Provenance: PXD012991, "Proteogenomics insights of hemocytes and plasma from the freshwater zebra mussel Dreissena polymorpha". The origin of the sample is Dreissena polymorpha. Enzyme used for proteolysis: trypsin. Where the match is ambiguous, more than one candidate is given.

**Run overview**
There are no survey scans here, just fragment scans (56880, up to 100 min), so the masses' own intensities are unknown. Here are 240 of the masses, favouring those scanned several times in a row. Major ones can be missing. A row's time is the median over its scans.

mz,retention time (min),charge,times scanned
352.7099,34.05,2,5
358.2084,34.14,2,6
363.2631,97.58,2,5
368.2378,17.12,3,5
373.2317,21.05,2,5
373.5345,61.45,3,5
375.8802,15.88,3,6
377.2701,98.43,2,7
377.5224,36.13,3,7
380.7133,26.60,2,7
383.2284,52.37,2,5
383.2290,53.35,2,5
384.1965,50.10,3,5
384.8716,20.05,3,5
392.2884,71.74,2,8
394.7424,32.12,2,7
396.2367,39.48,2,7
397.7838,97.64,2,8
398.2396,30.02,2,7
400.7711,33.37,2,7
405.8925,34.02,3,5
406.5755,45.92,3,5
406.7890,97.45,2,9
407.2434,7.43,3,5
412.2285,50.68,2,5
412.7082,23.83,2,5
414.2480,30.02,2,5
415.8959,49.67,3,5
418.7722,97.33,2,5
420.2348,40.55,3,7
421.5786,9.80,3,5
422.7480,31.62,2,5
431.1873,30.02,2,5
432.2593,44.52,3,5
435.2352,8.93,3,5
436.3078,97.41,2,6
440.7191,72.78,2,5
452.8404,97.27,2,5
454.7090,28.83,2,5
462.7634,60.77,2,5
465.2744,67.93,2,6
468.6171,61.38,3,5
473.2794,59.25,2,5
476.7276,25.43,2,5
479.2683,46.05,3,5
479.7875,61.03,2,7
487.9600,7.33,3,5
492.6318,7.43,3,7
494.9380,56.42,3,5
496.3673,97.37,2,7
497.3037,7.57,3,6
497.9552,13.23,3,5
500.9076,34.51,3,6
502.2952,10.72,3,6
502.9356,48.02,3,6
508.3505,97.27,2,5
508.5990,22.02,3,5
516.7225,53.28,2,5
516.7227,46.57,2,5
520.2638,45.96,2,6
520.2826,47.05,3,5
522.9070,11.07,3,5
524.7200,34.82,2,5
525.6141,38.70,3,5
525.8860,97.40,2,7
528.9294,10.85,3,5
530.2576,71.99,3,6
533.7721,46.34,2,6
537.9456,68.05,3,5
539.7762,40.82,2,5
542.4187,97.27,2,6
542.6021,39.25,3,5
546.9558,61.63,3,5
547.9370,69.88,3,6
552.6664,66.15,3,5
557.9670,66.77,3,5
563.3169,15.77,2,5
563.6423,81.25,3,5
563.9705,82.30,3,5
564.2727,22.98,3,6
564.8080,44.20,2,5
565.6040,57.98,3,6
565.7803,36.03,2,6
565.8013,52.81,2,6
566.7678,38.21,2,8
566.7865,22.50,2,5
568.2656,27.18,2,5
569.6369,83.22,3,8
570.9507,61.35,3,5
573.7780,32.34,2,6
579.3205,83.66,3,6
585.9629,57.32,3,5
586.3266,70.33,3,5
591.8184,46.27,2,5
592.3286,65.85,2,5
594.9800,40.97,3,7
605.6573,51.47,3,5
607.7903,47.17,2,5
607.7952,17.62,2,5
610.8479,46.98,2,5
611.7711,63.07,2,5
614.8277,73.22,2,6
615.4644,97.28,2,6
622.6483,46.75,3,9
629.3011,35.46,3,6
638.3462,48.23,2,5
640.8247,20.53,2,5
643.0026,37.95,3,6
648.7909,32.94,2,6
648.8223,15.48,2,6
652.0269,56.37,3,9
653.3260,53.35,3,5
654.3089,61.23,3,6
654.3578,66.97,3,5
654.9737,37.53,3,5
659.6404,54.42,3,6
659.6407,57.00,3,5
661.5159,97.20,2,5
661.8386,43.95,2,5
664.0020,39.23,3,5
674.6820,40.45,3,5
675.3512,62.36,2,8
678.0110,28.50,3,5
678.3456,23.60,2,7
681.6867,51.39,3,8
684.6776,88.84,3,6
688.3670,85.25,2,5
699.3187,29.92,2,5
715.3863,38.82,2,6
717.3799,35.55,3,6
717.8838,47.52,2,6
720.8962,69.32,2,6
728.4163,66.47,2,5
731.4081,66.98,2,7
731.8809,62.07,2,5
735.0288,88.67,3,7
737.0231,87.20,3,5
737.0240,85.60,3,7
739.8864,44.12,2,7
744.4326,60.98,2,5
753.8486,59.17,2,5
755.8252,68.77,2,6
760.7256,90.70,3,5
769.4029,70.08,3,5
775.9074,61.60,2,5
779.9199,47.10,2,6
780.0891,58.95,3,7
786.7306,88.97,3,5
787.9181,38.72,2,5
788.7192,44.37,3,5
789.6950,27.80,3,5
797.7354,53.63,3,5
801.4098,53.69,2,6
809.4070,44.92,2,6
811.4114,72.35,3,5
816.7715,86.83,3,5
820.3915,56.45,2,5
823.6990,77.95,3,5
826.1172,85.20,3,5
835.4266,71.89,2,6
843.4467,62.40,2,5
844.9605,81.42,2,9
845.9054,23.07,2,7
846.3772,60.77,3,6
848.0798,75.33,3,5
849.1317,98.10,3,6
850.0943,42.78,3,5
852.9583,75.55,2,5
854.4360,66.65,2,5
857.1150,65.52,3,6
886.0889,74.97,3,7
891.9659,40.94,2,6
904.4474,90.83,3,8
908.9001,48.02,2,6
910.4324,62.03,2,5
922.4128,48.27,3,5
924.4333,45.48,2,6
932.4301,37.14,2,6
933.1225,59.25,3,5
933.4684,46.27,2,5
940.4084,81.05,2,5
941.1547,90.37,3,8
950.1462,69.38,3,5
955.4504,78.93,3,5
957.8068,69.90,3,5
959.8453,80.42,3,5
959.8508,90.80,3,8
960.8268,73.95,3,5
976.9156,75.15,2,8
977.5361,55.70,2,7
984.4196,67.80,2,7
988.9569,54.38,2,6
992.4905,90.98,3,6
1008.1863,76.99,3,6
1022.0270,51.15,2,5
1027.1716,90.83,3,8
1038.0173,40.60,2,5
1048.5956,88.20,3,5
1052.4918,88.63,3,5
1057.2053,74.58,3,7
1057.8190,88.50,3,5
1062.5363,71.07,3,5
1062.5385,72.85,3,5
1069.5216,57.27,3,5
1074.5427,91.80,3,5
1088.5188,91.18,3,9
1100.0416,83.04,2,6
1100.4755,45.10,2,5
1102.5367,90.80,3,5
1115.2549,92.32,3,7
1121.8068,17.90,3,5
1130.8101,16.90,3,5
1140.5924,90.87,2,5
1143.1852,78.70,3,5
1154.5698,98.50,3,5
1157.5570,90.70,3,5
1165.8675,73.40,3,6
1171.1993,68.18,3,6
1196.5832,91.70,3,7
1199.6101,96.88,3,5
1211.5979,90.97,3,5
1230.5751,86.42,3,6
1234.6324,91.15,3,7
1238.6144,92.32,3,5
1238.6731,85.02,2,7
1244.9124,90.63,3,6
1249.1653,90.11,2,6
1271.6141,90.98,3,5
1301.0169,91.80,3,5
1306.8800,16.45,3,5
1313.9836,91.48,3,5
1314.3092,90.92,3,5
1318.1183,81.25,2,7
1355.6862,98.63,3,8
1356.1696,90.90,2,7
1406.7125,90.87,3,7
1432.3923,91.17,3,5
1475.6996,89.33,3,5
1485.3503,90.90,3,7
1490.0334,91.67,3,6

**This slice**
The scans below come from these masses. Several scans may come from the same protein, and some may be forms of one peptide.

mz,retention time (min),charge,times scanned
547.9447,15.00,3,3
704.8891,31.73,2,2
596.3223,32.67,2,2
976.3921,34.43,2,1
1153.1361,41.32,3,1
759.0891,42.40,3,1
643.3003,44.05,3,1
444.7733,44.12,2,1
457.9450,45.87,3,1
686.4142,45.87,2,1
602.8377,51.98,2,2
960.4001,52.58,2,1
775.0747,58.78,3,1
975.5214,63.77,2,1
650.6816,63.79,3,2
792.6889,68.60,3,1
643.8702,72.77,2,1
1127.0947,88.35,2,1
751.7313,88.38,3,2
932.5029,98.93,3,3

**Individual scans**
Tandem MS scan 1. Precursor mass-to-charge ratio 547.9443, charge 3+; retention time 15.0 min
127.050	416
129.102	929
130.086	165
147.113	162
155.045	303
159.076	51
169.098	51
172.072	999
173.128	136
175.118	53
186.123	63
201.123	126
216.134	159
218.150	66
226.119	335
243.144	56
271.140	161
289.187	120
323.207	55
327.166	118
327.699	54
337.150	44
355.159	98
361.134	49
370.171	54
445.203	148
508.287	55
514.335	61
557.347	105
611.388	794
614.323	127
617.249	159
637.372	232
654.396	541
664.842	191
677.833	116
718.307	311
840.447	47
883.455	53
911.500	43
Candidate peptides: {"GNVTGDSKNDPPK[+43.0058]AAK": "very low", "GNVTGDSK[+43.0058]NDPPKAAK": "very low"}
From: Elongation factor 1-alpha (Q9U5V4), if the peptide is right
Interpreted peaks, taking the likeliest candidate: 147.113 [y1] | 218.150 [y2] | 289.187 [y3] | 557.347 [y5] | 654.396 [y6] | 327.699 [y6²⁺] | 883.455 [y8] | 172.072 [b2] | 271.140 [b3] | 129.102 [y1-H2O] | 130.086 [y1-NH3] | 201.123 [y2-NH3] | 637.372 [y6-NH3] | 677.833 [y13-NH3²⁺] | 155.045 [b2-NH3] | 355.159 [b4-NH3] | 243.144 [a3] | 159.076 [int. TG] | 216.134 [int. SK] | 361.134 [int. TGDS] | 445.203 [int. DSKN] | 508.287 [int. PPK[+43.0058]AA]

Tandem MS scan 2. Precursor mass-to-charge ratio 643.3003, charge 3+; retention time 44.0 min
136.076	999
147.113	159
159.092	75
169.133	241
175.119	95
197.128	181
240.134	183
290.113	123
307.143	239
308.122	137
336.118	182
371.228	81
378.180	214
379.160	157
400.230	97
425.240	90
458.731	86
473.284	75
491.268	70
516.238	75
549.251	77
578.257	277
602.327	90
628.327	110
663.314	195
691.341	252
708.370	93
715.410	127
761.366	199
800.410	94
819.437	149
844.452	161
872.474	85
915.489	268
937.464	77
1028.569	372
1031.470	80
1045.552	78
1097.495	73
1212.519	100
Candidate peptides: {"N[+0.9840]GYAPVLDC[+57.0215]HTAHIAC[+57.0215]K": "high"}
From: Elongation factor 1-alpha (Q9U5V4)
Interpreted peaks: 147.113 [y1] | 307.143 [y2] | 378.180 [y3] | 491.268 [y4] | 628.327 [y5] | 800.410 [y7] | 937.464 [y8] | 1097.495 [y9] | 549.251 [y9²⁺] | 1212.519 [y10] | 663.314 [y11²⁺] | 761.366 [y13²⁺] | 336.118 [b3] | 290.113 [y2-NH3] | 308.122 [a3] | 169.133 [int. PV-CO] | 197.128 [int. PV] | 425.240 [int. PVLD] | 136.076 [imm. Y]

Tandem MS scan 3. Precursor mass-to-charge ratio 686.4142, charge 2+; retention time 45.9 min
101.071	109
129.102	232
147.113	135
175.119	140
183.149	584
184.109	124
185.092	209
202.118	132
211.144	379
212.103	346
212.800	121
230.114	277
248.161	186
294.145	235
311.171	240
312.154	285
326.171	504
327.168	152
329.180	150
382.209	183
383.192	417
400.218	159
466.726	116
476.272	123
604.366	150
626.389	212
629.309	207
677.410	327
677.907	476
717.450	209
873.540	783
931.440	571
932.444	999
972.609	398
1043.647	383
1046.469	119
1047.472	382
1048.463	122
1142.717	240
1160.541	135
Candidate peptides: {"QTVAVGVIKEVTK": "very high"}
From: Elongation factor 1-alpha (Q9U5V4)
Interpreted peaks: 147.113 [y1] | 248.161 [y2] | 476.272 [y4] | 604.366 [y5] | 717.450 [y6] | 873.540 [y8] | 972.609 [y9] | 1043.647 [y10] | 1142.717 [y11] | 230.114 [b2] | 329.180 [b3] | 400.218 [b4] | 129.102 [y1-H2O] | 212.103 [b2-H2O] | 311.171 [b3-H2O] | 312.154 [b3-NH3] | 382.209 [b4-H2O] | 383.192 [b4-NH3] | 101.071 [a1] | 202.118 [a2] | 677.410 [precursor-H2O²⁺] | 677.907 [precursor-NH3²⁺]

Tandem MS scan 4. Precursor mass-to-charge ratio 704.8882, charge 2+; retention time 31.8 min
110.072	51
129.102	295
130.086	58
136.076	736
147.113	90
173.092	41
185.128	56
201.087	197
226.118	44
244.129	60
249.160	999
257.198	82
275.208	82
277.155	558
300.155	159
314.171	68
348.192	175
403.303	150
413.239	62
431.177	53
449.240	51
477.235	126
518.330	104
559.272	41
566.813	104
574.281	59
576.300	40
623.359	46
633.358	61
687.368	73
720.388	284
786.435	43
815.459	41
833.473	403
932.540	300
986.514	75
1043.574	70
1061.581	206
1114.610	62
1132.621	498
Candidate peptides: {"YLAEVLSDDKKK": "very high"}
From: 14-3-3 domain-containing protein (DPMN_086258, A0A9D3YH81)
Interpreted peaks: 147.113 [y1] | 275.208 [y2] | 403.303 [y3] | 518.330 [y4] | 633.358 [y5] | 720.388 [y6] | 833.473 [y7] | 932.540 [y8] | 1061.581 [y9] | 1132.621 [y10] | 566.813 [y10²⁺] | 623.359 [y11²⁺] | 277.155 [b2] | 348.192 [b3] | 477.235 [b4] | 576.300 [b5] | 129.102 [y1-H2O] | 130.086 [y1-NH3] | 257.198 [y2-H2O] | 815.459 [y7-H2O] | 1043.574 [y9-H2O] | 1114.610 [y10-H2O] | 559.272 [b10-NH3²⁺] | 249.160 [a2] | 449.240 [a4] | 173.092 [int. AE-CO] | 185.128 [int. LA] | 201.087 [int. AE] | 244.129 [int. DK] | 300.155 [int. AEV] | 314.171 [int. LAE] | 413.239 [int. LAEV] | 431.177 [int. LSDD] | 136.076 [imm. Y]

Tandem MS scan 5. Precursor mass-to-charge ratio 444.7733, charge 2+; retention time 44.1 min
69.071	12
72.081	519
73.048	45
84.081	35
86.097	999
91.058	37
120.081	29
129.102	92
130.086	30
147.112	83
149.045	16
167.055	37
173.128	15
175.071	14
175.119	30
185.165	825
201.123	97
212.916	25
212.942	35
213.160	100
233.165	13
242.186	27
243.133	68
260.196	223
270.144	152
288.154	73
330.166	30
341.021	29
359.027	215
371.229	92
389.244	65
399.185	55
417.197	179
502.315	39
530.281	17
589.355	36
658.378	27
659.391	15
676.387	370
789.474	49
Candidate peptides: {"VISSIELK": "very high"}
From: 14-3-3 domain-containing protein (DPMN_086258, A0A9D3YH81)
Interpreted peaks: 147.112 [y1] | 260.196 [y2] | 589.355 [y5] | 676.387 [y6] | 789.474 [y7] | 213.160 [b2] | 129.102 [y1-H2O] | 130.086 [y1-NH3] | 242.186 [y2-H2O] | 371.229 [y3-H2O] | 658.378 [y6-H2O] | 185.165 [a2] | 173.128 [int. IS-CO] | 175.071 [int. SS] | 201.123 [int. IS] | 243.133 [int. IE] | 270.144 [int. ISS-H2O] | 288.154 [int. ISS] | 330.166 [int. SIE] | 417.197 [int. SSIE] | 72.081 [imm. V] | 84.081 [imm. K-NH3] | 86.097 [imm. L/I]

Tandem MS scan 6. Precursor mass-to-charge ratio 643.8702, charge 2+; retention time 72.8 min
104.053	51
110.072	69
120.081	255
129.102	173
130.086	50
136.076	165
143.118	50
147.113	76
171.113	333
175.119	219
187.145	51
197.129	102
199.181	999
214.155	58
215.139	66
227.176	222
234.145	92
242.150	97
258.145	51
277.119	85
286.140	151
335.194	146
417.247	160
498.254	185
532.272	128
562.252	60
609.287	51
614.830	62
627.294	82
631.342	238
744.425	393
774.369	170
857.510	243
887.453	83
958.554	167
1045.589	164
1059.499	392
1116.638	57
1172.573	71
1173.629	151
Candidate peptides: {"LGASTLLVDIER": "very high"}
From: Deoxyribose-phosphate aldolase (DPMN_040983, A0A9D4HVP5)
Interpreted peaks: 175.119 [y1] | 417.247 [y3] | 532.272 [y4] | 631.342 [y5] | 744.425 [y6] | 857.510 [y7] | 958.554 [y8] | 1045.589 [y9] | 171.113 [b2] | 242.150 [b3] | 143.118 [a2] | 214.155 [a3]
Likely co-fragmented peptide: IIGDIFEYTSK (2+), giving 147.113 [y1] | 227.176 [b2] | 234.145 [y2] | 335.194 [y3] | 498.254 [y4] | 774.369 [y6] | 887.453 [y7] | 1059.499 [y9]

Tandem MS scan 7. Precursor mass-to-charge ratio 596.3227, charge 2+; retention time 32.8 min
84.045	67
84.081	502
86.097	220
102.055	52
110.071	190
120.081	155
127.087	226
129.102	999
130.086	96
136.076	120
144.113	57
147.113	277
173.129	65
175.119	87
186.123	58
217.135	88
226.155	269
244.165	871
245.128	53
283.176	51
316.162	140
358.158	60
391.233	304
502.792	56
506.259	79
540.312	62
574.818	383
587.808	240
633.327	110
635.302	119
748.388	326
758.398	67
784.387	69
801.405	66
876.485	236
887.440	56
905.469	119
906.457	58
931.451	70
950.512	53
Candidate peptides: {"SGK[+43.0058]KLEDFPK": "low", "[+43.0058]-SGKKLEDFPK": "low"}
From: Elongation factor 1-alpha (Q9U5V4)
Interpreted peaks, taking the likeliest candidate: 147.113 [y1] | 244.165 [y2] | 391.233 [y3] | 506.259 [y4] | 635.302 [y5] | 748.388 [y6] | 876.485 [y7] | 316.162 [b3] | 801.405 [b7] | 129.102 [y1-H2O] | 130.086 [y1-NH3] | 226.155 [y2-H2O] | 540.312 [b5-NH3] | 784.387 [b7-NH3] | 931.451 [b8-NH3] | 587.808 [precursor-NH3²⁺] | 217.135 [int. FP-CO] | 245.128 [int. FP] | 358.158 [int. LED] | 84.045 [imm. E-H2O] | 84.081 [imm. K-NH3] | 86.097 [imm. L/I] | 102.055 [imm. E] | 120.081 [imm. F]

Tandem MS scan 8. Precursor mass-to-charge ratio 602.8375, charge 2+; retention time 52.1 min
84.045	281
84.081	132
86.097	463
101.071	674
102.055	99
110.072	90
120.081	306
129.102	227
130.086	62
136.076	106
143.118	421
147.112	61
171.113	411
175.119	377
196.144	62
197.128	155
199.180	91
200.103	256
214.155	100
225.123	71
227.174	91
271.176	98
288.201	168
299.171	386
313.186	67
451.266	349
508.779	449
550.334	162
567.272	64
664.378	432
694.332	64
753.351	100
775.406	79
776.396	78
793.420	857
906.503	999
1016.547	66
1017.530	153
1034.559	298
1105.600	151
Candidate peptides: {"VAQLENVYIR": "very high"}
From: Small nuclear ribonucleoprotein Sm D3 (DPMN_100209, A0A9D4LH31)
Interpreted peaks: 175.119 [y1] | 288.201 [y2] | 451.266 [y3] | 550.334 [y4] | 664.378 [y5] | 793.420 [y6] | 906.503 [y7] | 1034.559 [y8] | 1105.600 [y9] | 171.113 [b2] | 299.171 [b3] | 775.406 [y6-H2O] | 776.396 [y6-NH3] | 1016.547 [y8-H2O] | 1017.530 [y8-NH3] | 508.779 [y8-H2O²⁺] | 143.118 [a2] | 271.176 [a3] | 200.103 [int. AQ] | 313.186 [int. AQL] | 84.045 [imm. E-H2O] | 86.097 [imm. L/I] | 101.071 [imm. Q] | 102.055 [imm. E] | 136.076 [imm. Y]

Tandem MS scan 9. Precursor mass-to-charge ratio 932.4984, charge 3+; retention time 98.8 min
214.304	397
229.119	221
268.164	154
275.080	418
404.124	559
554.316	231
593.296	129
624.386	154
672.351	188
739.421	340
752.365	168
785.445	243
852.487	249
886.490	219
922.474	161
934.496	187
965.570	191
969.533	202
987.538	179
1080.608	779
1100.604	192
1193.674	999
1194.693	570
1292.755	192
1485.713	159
Candidate peptides: {"ATIEKELTTIC[+57.0215]NEVLDLIDNHLLK": "very high"}
From: 14-3-3 domain-containing protein (DPMN_086258, A0A9D3YH81)
Interpreted peaks: 624.386 [y5] | 739.421 [y6] | 852.487 [y7] | 965.570 [y8] | 1080.608 [y9] | 1193.674 [y10] | 1292.755 [y11] | 672.351 [b6] | 785.445 [b7] | 886.490 [b8] | 987.538 [b9] | 1100.604 [b10] | 752.365 [b13²⁺] | 268.164 [b3-H2O] | 969.533 [b9-H2O] | 1485.713 [b13-H2O] | 229.119 [int. EV] | 275.080 [int. C[+57.0215]N] | 404.124 [int. C[+57.0215]NE]

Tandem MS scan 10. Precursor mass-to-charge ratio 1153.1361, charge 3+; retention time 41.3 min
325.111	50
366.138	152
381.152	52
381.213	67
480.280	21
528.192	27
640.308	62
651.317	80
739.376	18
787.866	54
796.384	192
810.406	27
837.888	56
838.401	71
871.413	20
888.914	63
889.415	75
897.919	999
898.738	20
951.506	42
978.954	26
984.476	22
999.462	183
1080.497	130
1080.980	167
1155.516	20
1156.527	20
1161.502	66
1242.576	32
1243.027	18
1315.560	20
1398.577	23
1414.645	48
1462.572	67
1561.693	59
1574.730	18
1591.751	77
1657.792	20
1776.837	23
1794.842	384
Candidate peptides: no confident match

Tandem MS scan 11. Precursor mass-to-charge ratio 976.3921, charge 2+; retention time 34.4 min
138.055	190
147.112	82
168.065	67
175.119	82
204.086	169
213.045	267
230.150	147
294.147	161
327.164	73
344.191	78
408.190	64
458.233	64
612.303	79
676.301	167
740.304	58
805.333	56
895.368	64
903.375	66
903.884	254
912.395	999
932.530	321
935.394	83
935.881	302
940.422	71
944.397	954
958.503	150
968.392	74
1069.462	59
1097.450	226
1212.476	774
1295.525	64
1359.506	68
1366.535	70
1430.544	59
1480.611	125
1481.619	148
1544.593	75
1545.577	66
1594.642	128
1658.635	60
Candidate peptides: {"FGEDAERYEDM[+15.9949]ANNM[+15.9949]K": "very high"}
From: 14-3-3 domain-containing protein (DPMN_086258, A0A9D3YH81)
Interpreted peaks: 147.112 [y1] | 294.147 [y2] | 408.190 [y3] | 740.304 [y6] | 1097.450 [b9] | 1212.476 [b10] | 1359.506 [b11] | 1430.544 [b12] | 1544.593 [b13] | 1658.635 [b14] | 230.150 [y2-CH4SO] | 344.191 [y3-CH4SO] | 458.233 [y4-CH4SO] | 676.301 [y6-CH4SO] | 1594.642 [b14-CH4SO] | 1069.462 [a9] | 944.397 [precursor-CH4SO²⁺]

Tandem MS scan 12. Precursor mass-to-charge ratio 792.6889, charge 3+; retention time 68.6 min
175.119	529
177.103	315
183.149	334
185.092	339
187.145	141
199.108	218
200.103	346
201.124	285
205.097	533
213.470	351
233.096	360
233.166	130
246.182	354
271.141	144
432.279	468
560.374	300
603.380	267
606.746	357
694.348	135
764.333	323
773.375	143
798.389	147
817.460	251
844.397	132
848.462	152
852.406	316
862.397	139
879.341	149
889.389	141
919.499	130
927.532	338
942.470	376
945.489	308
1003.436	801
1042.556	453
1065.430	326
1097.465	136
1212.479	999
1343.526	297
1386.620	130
Candidate peptides: {"FGEDAERYEDMANNMK[+43.0058]SVVK": "low"}
From: 14-3-3 domain-containing protein (DPMN_086258, A0A9D3YH81), if the peptide is right
Interpreted peaks: 246.182 [y2] | 432.279 [y4] | 603.380 [y5] | 848.462 [y7] | 205.097 [b2] | 1097.465 [b9] | 1212.479 [b10] | 606.746 [b10²⁺] | 1343.526 [b11] | 945.489 [y8-NH3] | 177.103 [a2]

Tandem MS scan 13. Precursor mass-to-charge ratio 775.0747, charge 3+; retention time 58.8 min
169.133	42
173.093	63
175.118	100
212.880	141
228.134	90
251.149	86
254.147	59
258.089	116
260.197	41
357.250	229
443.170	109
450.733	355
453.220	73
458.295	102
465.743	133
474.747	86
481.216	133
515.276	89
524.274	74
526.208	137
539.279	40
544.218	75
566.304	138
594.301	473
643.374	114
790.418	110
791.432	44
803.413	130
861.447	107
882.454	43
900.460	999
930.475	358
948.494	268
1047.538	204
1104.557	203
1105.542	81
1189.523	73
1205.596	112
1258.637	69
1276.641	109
Candidate peptides: {"AAGGSHIPVASVATGFPC[+57.0215]GQTPLK": "high"}
From: Deoxyribose-phosphate aldolase (DPMN_040983, A0A9D4HVP5)
Interpreted peaks: 260.197 [y2] | 357.250 [y3] | 458.295 [y4] | 643.374 [y6] | 803.413 [y7] | 900.460 [y8] | 450.733 [y8²⁺] | 1104.557 [y10] | 1205.596 [y11] | 481.216 [b6] | 594.301 [b7] | 790.418 [b9] | 861.447 [b10] | 948.494 [b11] | 474.747 [b11²⁺] | 1047.538 [b12] | 524.274 [b12²⁺] | 1276.641 [b15] | 882.454 [y8-H2O] | 930.475 [b11-H2O] | 465.743 [b11-H2O²⁺] | 515.276 [b12-H2O²⁺] | 1258.637 [b15-H2O] | 453.220 [a6] | 566.304 [a7] | 173.093 [int. AT] | 251.149 [int. HI] | 258.089 [int. PC[+57.0215]] | 443.170 [int. PC[+57.0215]GQ] | 544.218 [int. PC[+57.0215]GQT]

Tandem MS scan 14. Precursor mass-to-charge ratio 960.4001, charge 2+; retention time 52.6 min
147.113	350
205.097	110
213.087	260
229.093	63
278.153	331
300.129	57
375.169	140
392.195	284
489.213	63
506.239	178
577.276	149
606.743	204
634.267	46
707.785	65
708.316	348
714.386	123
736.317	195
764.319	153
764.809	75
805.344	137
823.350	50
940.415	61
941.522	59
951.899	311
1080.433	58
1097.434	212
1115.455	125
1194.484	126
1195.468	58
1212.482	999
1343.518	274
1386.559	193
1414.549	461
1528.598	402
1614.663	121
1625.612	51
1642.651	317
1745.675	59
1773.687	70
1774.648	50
Against scan 11, this peptide measures about 31.98 Da lighter. The peaks in common include that scan's b10 and y1. Moved by the same mass: that scan's y6 to 708.316.
Candidate peptides: {"FGEDAERYEDMANNMK": "very high"}
From: 14-3-3 domain-containing protein (DPMN_086258, A0A9D3YH81)
Interpreted peaks: 147.113 [y1] | 278.153 [y2] | 392.195 [y3] | 506.239 [y4] | 577.276 [y5] | 708.316 [y6] | 823.350 [y7] | 1115.455 [y9] | 736.317 [y12²⁺] | 205.097 [b2] | 805.344 [b7] | 1212.482 [b10] | 606.743 [b10²⁺] | 1343.518 [b11] | 1414.549 [b12] | 707.785 [b12²⁺] | 1528.598 [b13] | 764.809 [b13²⁺] | 1642.651 [b14] | 1773.687 [b15] | 375.169 [y3-NH3] | 489.213 [y4-NH3] | 1080.433 [b9-NH3] | 1194.484 [b10-H2O] | 1195.468 [b10-NH3] | 1625.612 [b14-NH3] | 1386.559 [a12] | 951.899 [precursor-NH3²⁺] | 229.093 [int. NN] | 300.129 [int. ANN]

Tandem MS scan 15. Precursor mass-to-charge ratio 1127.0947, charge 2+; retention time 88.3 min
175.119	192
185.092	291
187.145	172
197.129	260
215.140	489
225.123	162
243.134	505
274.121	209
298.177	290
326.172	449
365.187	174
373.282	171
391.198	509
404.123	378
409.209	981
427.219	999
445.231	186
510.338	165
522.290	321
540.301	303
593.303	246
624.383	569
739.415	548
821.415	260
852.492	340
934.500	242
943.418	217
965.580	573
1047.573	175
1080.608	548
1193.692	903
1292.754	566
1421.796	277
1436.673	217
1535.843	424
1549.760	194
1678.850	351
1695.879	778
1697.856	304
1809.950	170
Against scan 9, the neutral mass is about 542.30 Da lighter. Recurring here: scan 9's y5, y6, y7, y8, y9, y10 and y11. Shifted by that mass: scan 9's b9 to 445.231 (b4 here).
Candidate peptides: {"ELTTIC[+57.0215]NEVLDLIDNHLLK": "very high"}
From: 14-3-3 domain-containing protein (DPMN_086258, A0A9D3YH81)
Interpreted peaks: 373.282 [y3] | 510.338 [y4] | 624.383 [y5] | 739.415 [y6] | 852.492 [y7] | 965.580 [y8] | 1080.608 [y9] | 1193.692 [y10] | 1292.754 [y11] | 1421.796 [y12] | 1535.843 [y13] | 1695.879 [y14] | 243.134 [b2] | 445.231 [b4] | 1678.850 [y14-NH3] | 225.123 [b2-H2O] | 326.172 [b3-H2O] | 427.219 [b4-H2O] | 540.301 [b5-H2O] | 943.418 [b8-H2O] | 215.140 [a2] | 274.121 [int. IC[+57.0215]] | 404.123 [int. C[+57.0215]NE]

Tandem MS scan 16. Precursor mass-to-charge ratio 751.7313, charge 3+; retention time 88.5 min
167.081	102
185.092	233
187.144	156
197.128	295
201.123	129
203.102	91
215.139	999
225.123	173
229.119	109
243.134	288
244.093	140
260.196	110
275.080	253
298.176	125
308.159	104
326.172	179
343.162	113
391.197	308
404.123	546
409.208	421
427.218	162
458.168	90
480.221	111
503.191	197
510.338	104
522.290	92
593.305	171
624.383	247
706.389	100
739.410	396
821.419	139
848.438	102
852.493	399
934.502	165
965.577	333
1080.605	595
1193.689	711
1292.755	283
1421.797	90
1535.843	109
Same neutral mass as scan 15, in a different charge state and at about the same time. Recurring here: scan 15's y6, y7, y8, y9, y10, y11, y12 and y13.
Candidate peptides: {"ELTTIC[+57.0215]NEVLDLIDNHLLK": "very high"}
From: 14-3-3 domain-containing protein (DPMN_086258, A0A9D3YH81)
Interpreted peaks: 260.196 [y2] | 187.144 [y3²⁺] | 510.338 [y4] | 624.383 [y5] | 739.410 [y6] | 852.493 [y7] | 965.577 [y8] | 1080.605 [y9] | 1193.689 [y10] | 1292.755 [y11] | 1421.797 [y12] | 1535.843 [y13] | 848.438 [y14²⁺] | 243.134 [b2] | 225.123 [b2-H2O] | 326.172 [b3-H2O] | 427.218 [b4-H2O] | 215.139 [a2] | 185.092 [int. TT-H2O] | 201.123 [int. EV-CO] | 203.102 [int. TT] | 229.119 [int. EV] | 244.093 [int. NE] | 275.080 [int. C[+57.0215]N] | 343.162 [int. NEV] | 404.123 [int. C[+57.0215]NE] | 480.221 [int. IDNH] | 503.191 [int. C[+57.0215]NEV]

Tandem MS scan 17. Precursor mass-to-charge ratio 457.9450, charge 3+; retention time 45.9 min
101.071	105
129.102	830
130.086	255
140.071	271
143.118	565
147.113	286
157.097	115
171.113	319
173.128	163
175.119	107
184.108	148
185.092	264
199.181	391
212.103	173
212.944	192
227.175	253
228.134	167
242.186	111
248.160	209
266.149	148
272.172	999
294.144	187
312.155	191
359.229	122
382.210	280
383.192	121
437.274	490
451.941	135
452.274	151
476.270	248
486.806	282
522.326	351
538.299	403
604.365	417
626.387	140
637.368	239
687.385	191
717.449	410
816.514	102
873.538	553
Same neutral mass as scan 3, in a different charge state and at about the same time. Shared peaks include that scan's y1, y2, y4, y5, y6 and y8.
Candidate peptides: {"QTVAVGVIKEVTK": "very high"}
From: Elongation factor 1-alpha (Q9U5V4)
Interpreted peaks: 147.113 [y1] | 248.160 [y2] | 476.270 [y4] | 604.365 [y5] | 717.449 [y6] | 359.229 [y6²⁺] | 816.514 [y7] | 873.538 [y8] | 437.274 [y8²⁺] | 486.806 [y9²⁺] | 522.326 [y10²⁺] | 129.102 [y1-H2O] | 130.086 [y1-NH3] | 212.103 [b2-H2O] | 312.155 [b3-NH3] | 382.210 [b4-H2O] | 383.192 [b4-NH3] | 538.299 [b6-H2O] | 637.368 [b7-H2O] | 101.071 [a1] | 451.941 [precursor-H2O³⁺] | 143.118 [int. VA-CO] | 157.097 [int. VG] | 171.113 [int. VA] | 228.134 [int. AVG] | 242.186 [int. IK] | 452.274 [precursor-H2O³⁺ 13C]

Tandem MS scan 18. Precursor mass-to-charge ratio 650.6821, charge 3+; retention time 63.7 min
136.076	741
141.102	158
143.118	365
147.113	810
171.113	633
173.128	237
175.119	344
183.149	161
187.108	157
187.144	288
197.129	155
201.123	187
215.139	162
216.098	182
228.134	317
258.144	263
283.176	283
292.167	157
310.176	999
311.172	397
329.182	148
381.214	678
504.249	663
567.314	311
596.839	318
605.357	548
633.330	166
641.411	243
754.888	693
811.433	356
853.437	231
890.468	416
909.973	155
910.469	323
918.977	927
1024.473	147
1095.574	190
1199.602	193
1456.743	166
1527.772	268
Candidate peptides: {"LGGTLSNDERNLLSVAYK": "very high"}
From: 14-3-3 domain-containing protein (DPMN_086258, A0A9D3YH81)
Interpreted peaks: 147.113 [y1] | 310.176 [y2] | 381.214 [y3] | 567.314 [y5] | 596.839 [y10²⁺] | 754.888 [y13²⁺] | 811.433 [y14²⁺] | 890.468 [y16²⁺] | 918.977 [y17²⁺] | 171.113 [b2] | 228.134 [b3] | 329.182 [b4] | 292.167 [y2-H2O] | 853.437 [y15-NH3²⁺] | 909.973 [y17-H2O²⁺] | 910.469 [y17-NH3²⁺] | 311.172 [b4-H2O] | 143.118 [a2] | 173.128 [int. LS-CO] | 187.108 [int. SV] | 187.144 [int. TL-CO] | 197.129 [int. TL-H2O] | 201.123 [int. LS] | 215.139 [int. TL] | 216.098 [int. GGT] | 258.144 [int. SVA] | 136.076 [imm. Y]

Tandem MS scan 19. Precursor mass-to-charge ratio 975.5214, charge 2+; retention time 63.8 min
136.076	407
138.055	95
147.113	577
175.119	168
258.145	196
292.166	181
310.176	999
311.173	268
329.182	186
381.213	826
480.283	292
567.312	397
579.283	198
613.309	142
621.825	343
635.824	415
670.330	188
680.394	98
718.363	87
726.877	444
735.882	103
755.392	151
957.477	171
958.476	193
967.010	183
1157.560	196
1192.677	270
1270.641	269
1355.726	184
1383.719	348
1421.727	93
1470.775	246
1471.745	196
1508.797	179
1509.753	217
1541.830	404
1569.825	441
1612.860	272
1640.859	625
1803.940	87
Same neutral mass as scan 18, in a different charge state and at about the same time. Recurring here: scan 18's b4, y1, y2, y3 and y5.
Candidate peptides: {"LGGTLSNDERNLLSVAYK": "very high"}
From: 14-3-3 domain-containing protein (DPMN_086258, A0A9D3YH81)
Interpreted peaks: 147.113 [y1] | 310.176 [y2] | 381.213 [y3] | 480.283 [y4] | 567.312 [y5] | 680.394 [y6] | 1192.677 [y10] | 1421.727 [y12] | 329.182 [b4] | 1157.560 [b11] | 579.283 [b11²⁺] | 1270.641 [b12] | 635.824 [b12²⁺] | 1383.719 [b13] | 1470.775 [b14] | 735.882 [b14²⁺] | 1569.825 [b15] | 1640.859 [b16] | 1803.940 [b17] | 292.166 [y2-H2O] | 311.173 [b4-H2O] | 726.877 [b14-H2O²⁺] | 1355.726 [a13] | 1541.830 [a15] | 1612.860 [a16] | 967.010 [precursor-NH3²⁺] | 258.145 [int. SVA] | 136.076 [imm. Y]

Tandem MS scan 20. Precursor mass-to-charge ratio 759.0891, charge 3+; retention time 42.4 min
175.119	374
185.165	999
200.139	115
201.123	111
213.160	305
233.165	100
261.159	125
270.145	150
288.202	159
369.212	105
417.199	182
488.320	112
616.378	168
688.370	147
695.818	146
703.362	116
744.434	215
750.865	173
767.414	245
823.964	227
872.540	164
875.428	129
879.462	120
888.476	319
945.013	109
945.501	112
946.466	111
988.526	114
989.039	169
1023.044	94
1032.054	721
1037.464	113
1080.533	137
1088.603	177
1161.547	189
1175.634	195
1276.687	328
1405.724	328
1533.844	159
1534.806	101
Candidate peptides: {"VISSIELKETSSEKQQSIIR": "very high"}
From: 14-3-3 domain-containing protein (DPMN_086258, A0A9D3YH81)
Interpreted peaks: 175.119 [y1] | 288.202 [y2] | 488.320 [y4] | 616.378 [y5] | 744.434 [y6] | 872.540 [y7] | 1088.603 [y9] | 1175.634 [y10] | 1276.687 [y11] | 1405.724 [y12] | 703.362 [y12²⁺] | 1533.844 [y13] | 767.414 [y13²⁺] | 823.964 [y14²⁺] | 888.476 [y15²⁺] | 945.013 [y16²⁺] | 988.526 [y17²⁺] | 1032.054 [y18²⁺] | 688.370 [y18³⁺] | 213.160 [b2] | 879.462 [y15-H2O²⁺] | 1023.044 [y18-H2O²⁺] | 369.212 [b4-H2O] | 185.165 [a2] | 201.123 [int. IS] | 417.199 [int. SSIE]

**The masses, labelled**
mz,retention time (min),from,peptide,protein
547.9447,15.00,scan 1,GNVTGDSKNDPPK[+43.0058]AAK (only a guess),"Elongation factor 1-alpha (Q9U5V4), if the peptide is right"
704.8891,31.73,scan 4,YLAEVLSDDKKK,14-3-3 domain-containing protein (A0A9D3YH81)
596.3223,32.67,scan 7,SGK[+43.0058]KLEDFPK (site uncertain),Elongation factor 1-alpha (Q9U5V4)
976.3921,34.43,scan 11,FGEDAERYEDM[+15.9949]ANNM[+15.9949]K,14-3-3 domain-containing protein (A0A9D3YH81)
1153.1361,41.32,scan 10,unassigned,-
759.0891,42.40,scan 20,VISSIELKETSSEKQQSIIR,14-3-3 domain-containing protein (A0A9D3YH81)
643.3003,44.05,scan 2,N[+0.9840]GYAPVLDC[+57.0215]HTAHIAC[+57.0215]K,Elongation factor 1-alpha (Q9U5V4)
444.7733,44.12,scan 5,VISSIELK,14-3-3 domain-containing protein (A0A9D3YH81)
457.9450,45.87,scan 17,QTVAVGVIKEVTK,Elongation factor 1-alpha (Q9U5V4)
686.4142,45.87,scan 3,QTVAVGVIKEVTK,Elongation factor 1-alpha (Q9U5V4)
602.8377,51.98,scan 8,VAQLENVYIR,Small nuclear ribonucleoprotein Sm D3 (A0A9D4LH31)
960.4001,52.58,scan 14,FGEDAERYEDMANNMK,14-3-3 domain-containing protein (A0A9D3YH81)
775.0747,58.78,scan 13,AAGGSHIPVASVATGFPC[+57.0215]GQTPLK,Deoxyribose-phosphate aldolase (A0A9D4HVP5)
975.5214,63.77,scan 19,LGGTLSNDERNLLSVAYK,14-3-3 domain-containing protein (A0A9D3YH81)
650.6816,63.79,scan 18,LGGTLSNDERNLLSVAYK,14-3-3 domain-containing protein (A0A9D3YH81)
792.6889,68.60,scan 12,FGEDAERYEDMANNMK[+43.0058]SVVK (only a guess),"14-3-3 domain-containing protein (A0A9D3YH81), if the peptide is right"
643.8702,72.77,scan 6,LGASTLLVDIER,Deoxyribose-phosphate aldolase (A0A9D4HVP5)
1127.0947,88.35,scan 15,ELTTIC[+57.0215]NEVLDLIDNHLLK,14-3-3 domain-containing protein (A0A9D3YH81)
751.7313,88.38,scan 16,ELTTIC[+57.0215]NEVLDLIDNHLLK,14-3-3 domain-containing protein (A0A9D3YH81)
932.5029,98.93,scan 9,ATIEKELTTIC[+57.0215]NEVLDLIDNHLLK,14-3-3 domain-containing protein (A0A9D3YH81)

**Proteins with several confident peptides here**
- Scans 2, 3, 7 and 17: 3 peptides of Elongation factor 1-alpha (Q9U5V4). These scans cover residues 355-371, 383-392 and 431-443 of its 459 residues. Scan 1 may belong here too.
- Scans 4, 5, 9, 11, 14, 15, 16, 18, 19 and 20: 7 peptides of 14-3-3 domain-containing protein (DPMN_086258, A0A9D3YH81). These scans cover residues 13-28, 33-50, 62-81, 85-108 and 133-144 of its 247 residues. Scan 12 may belong here too.
- Scans 6 and 13: 2 peptides of Deoxyribose-phosphate aldolase (DPMN_040983, A0A9D4HVP5). These scans cover residues 115-138 and 289-300 of its 319 residues.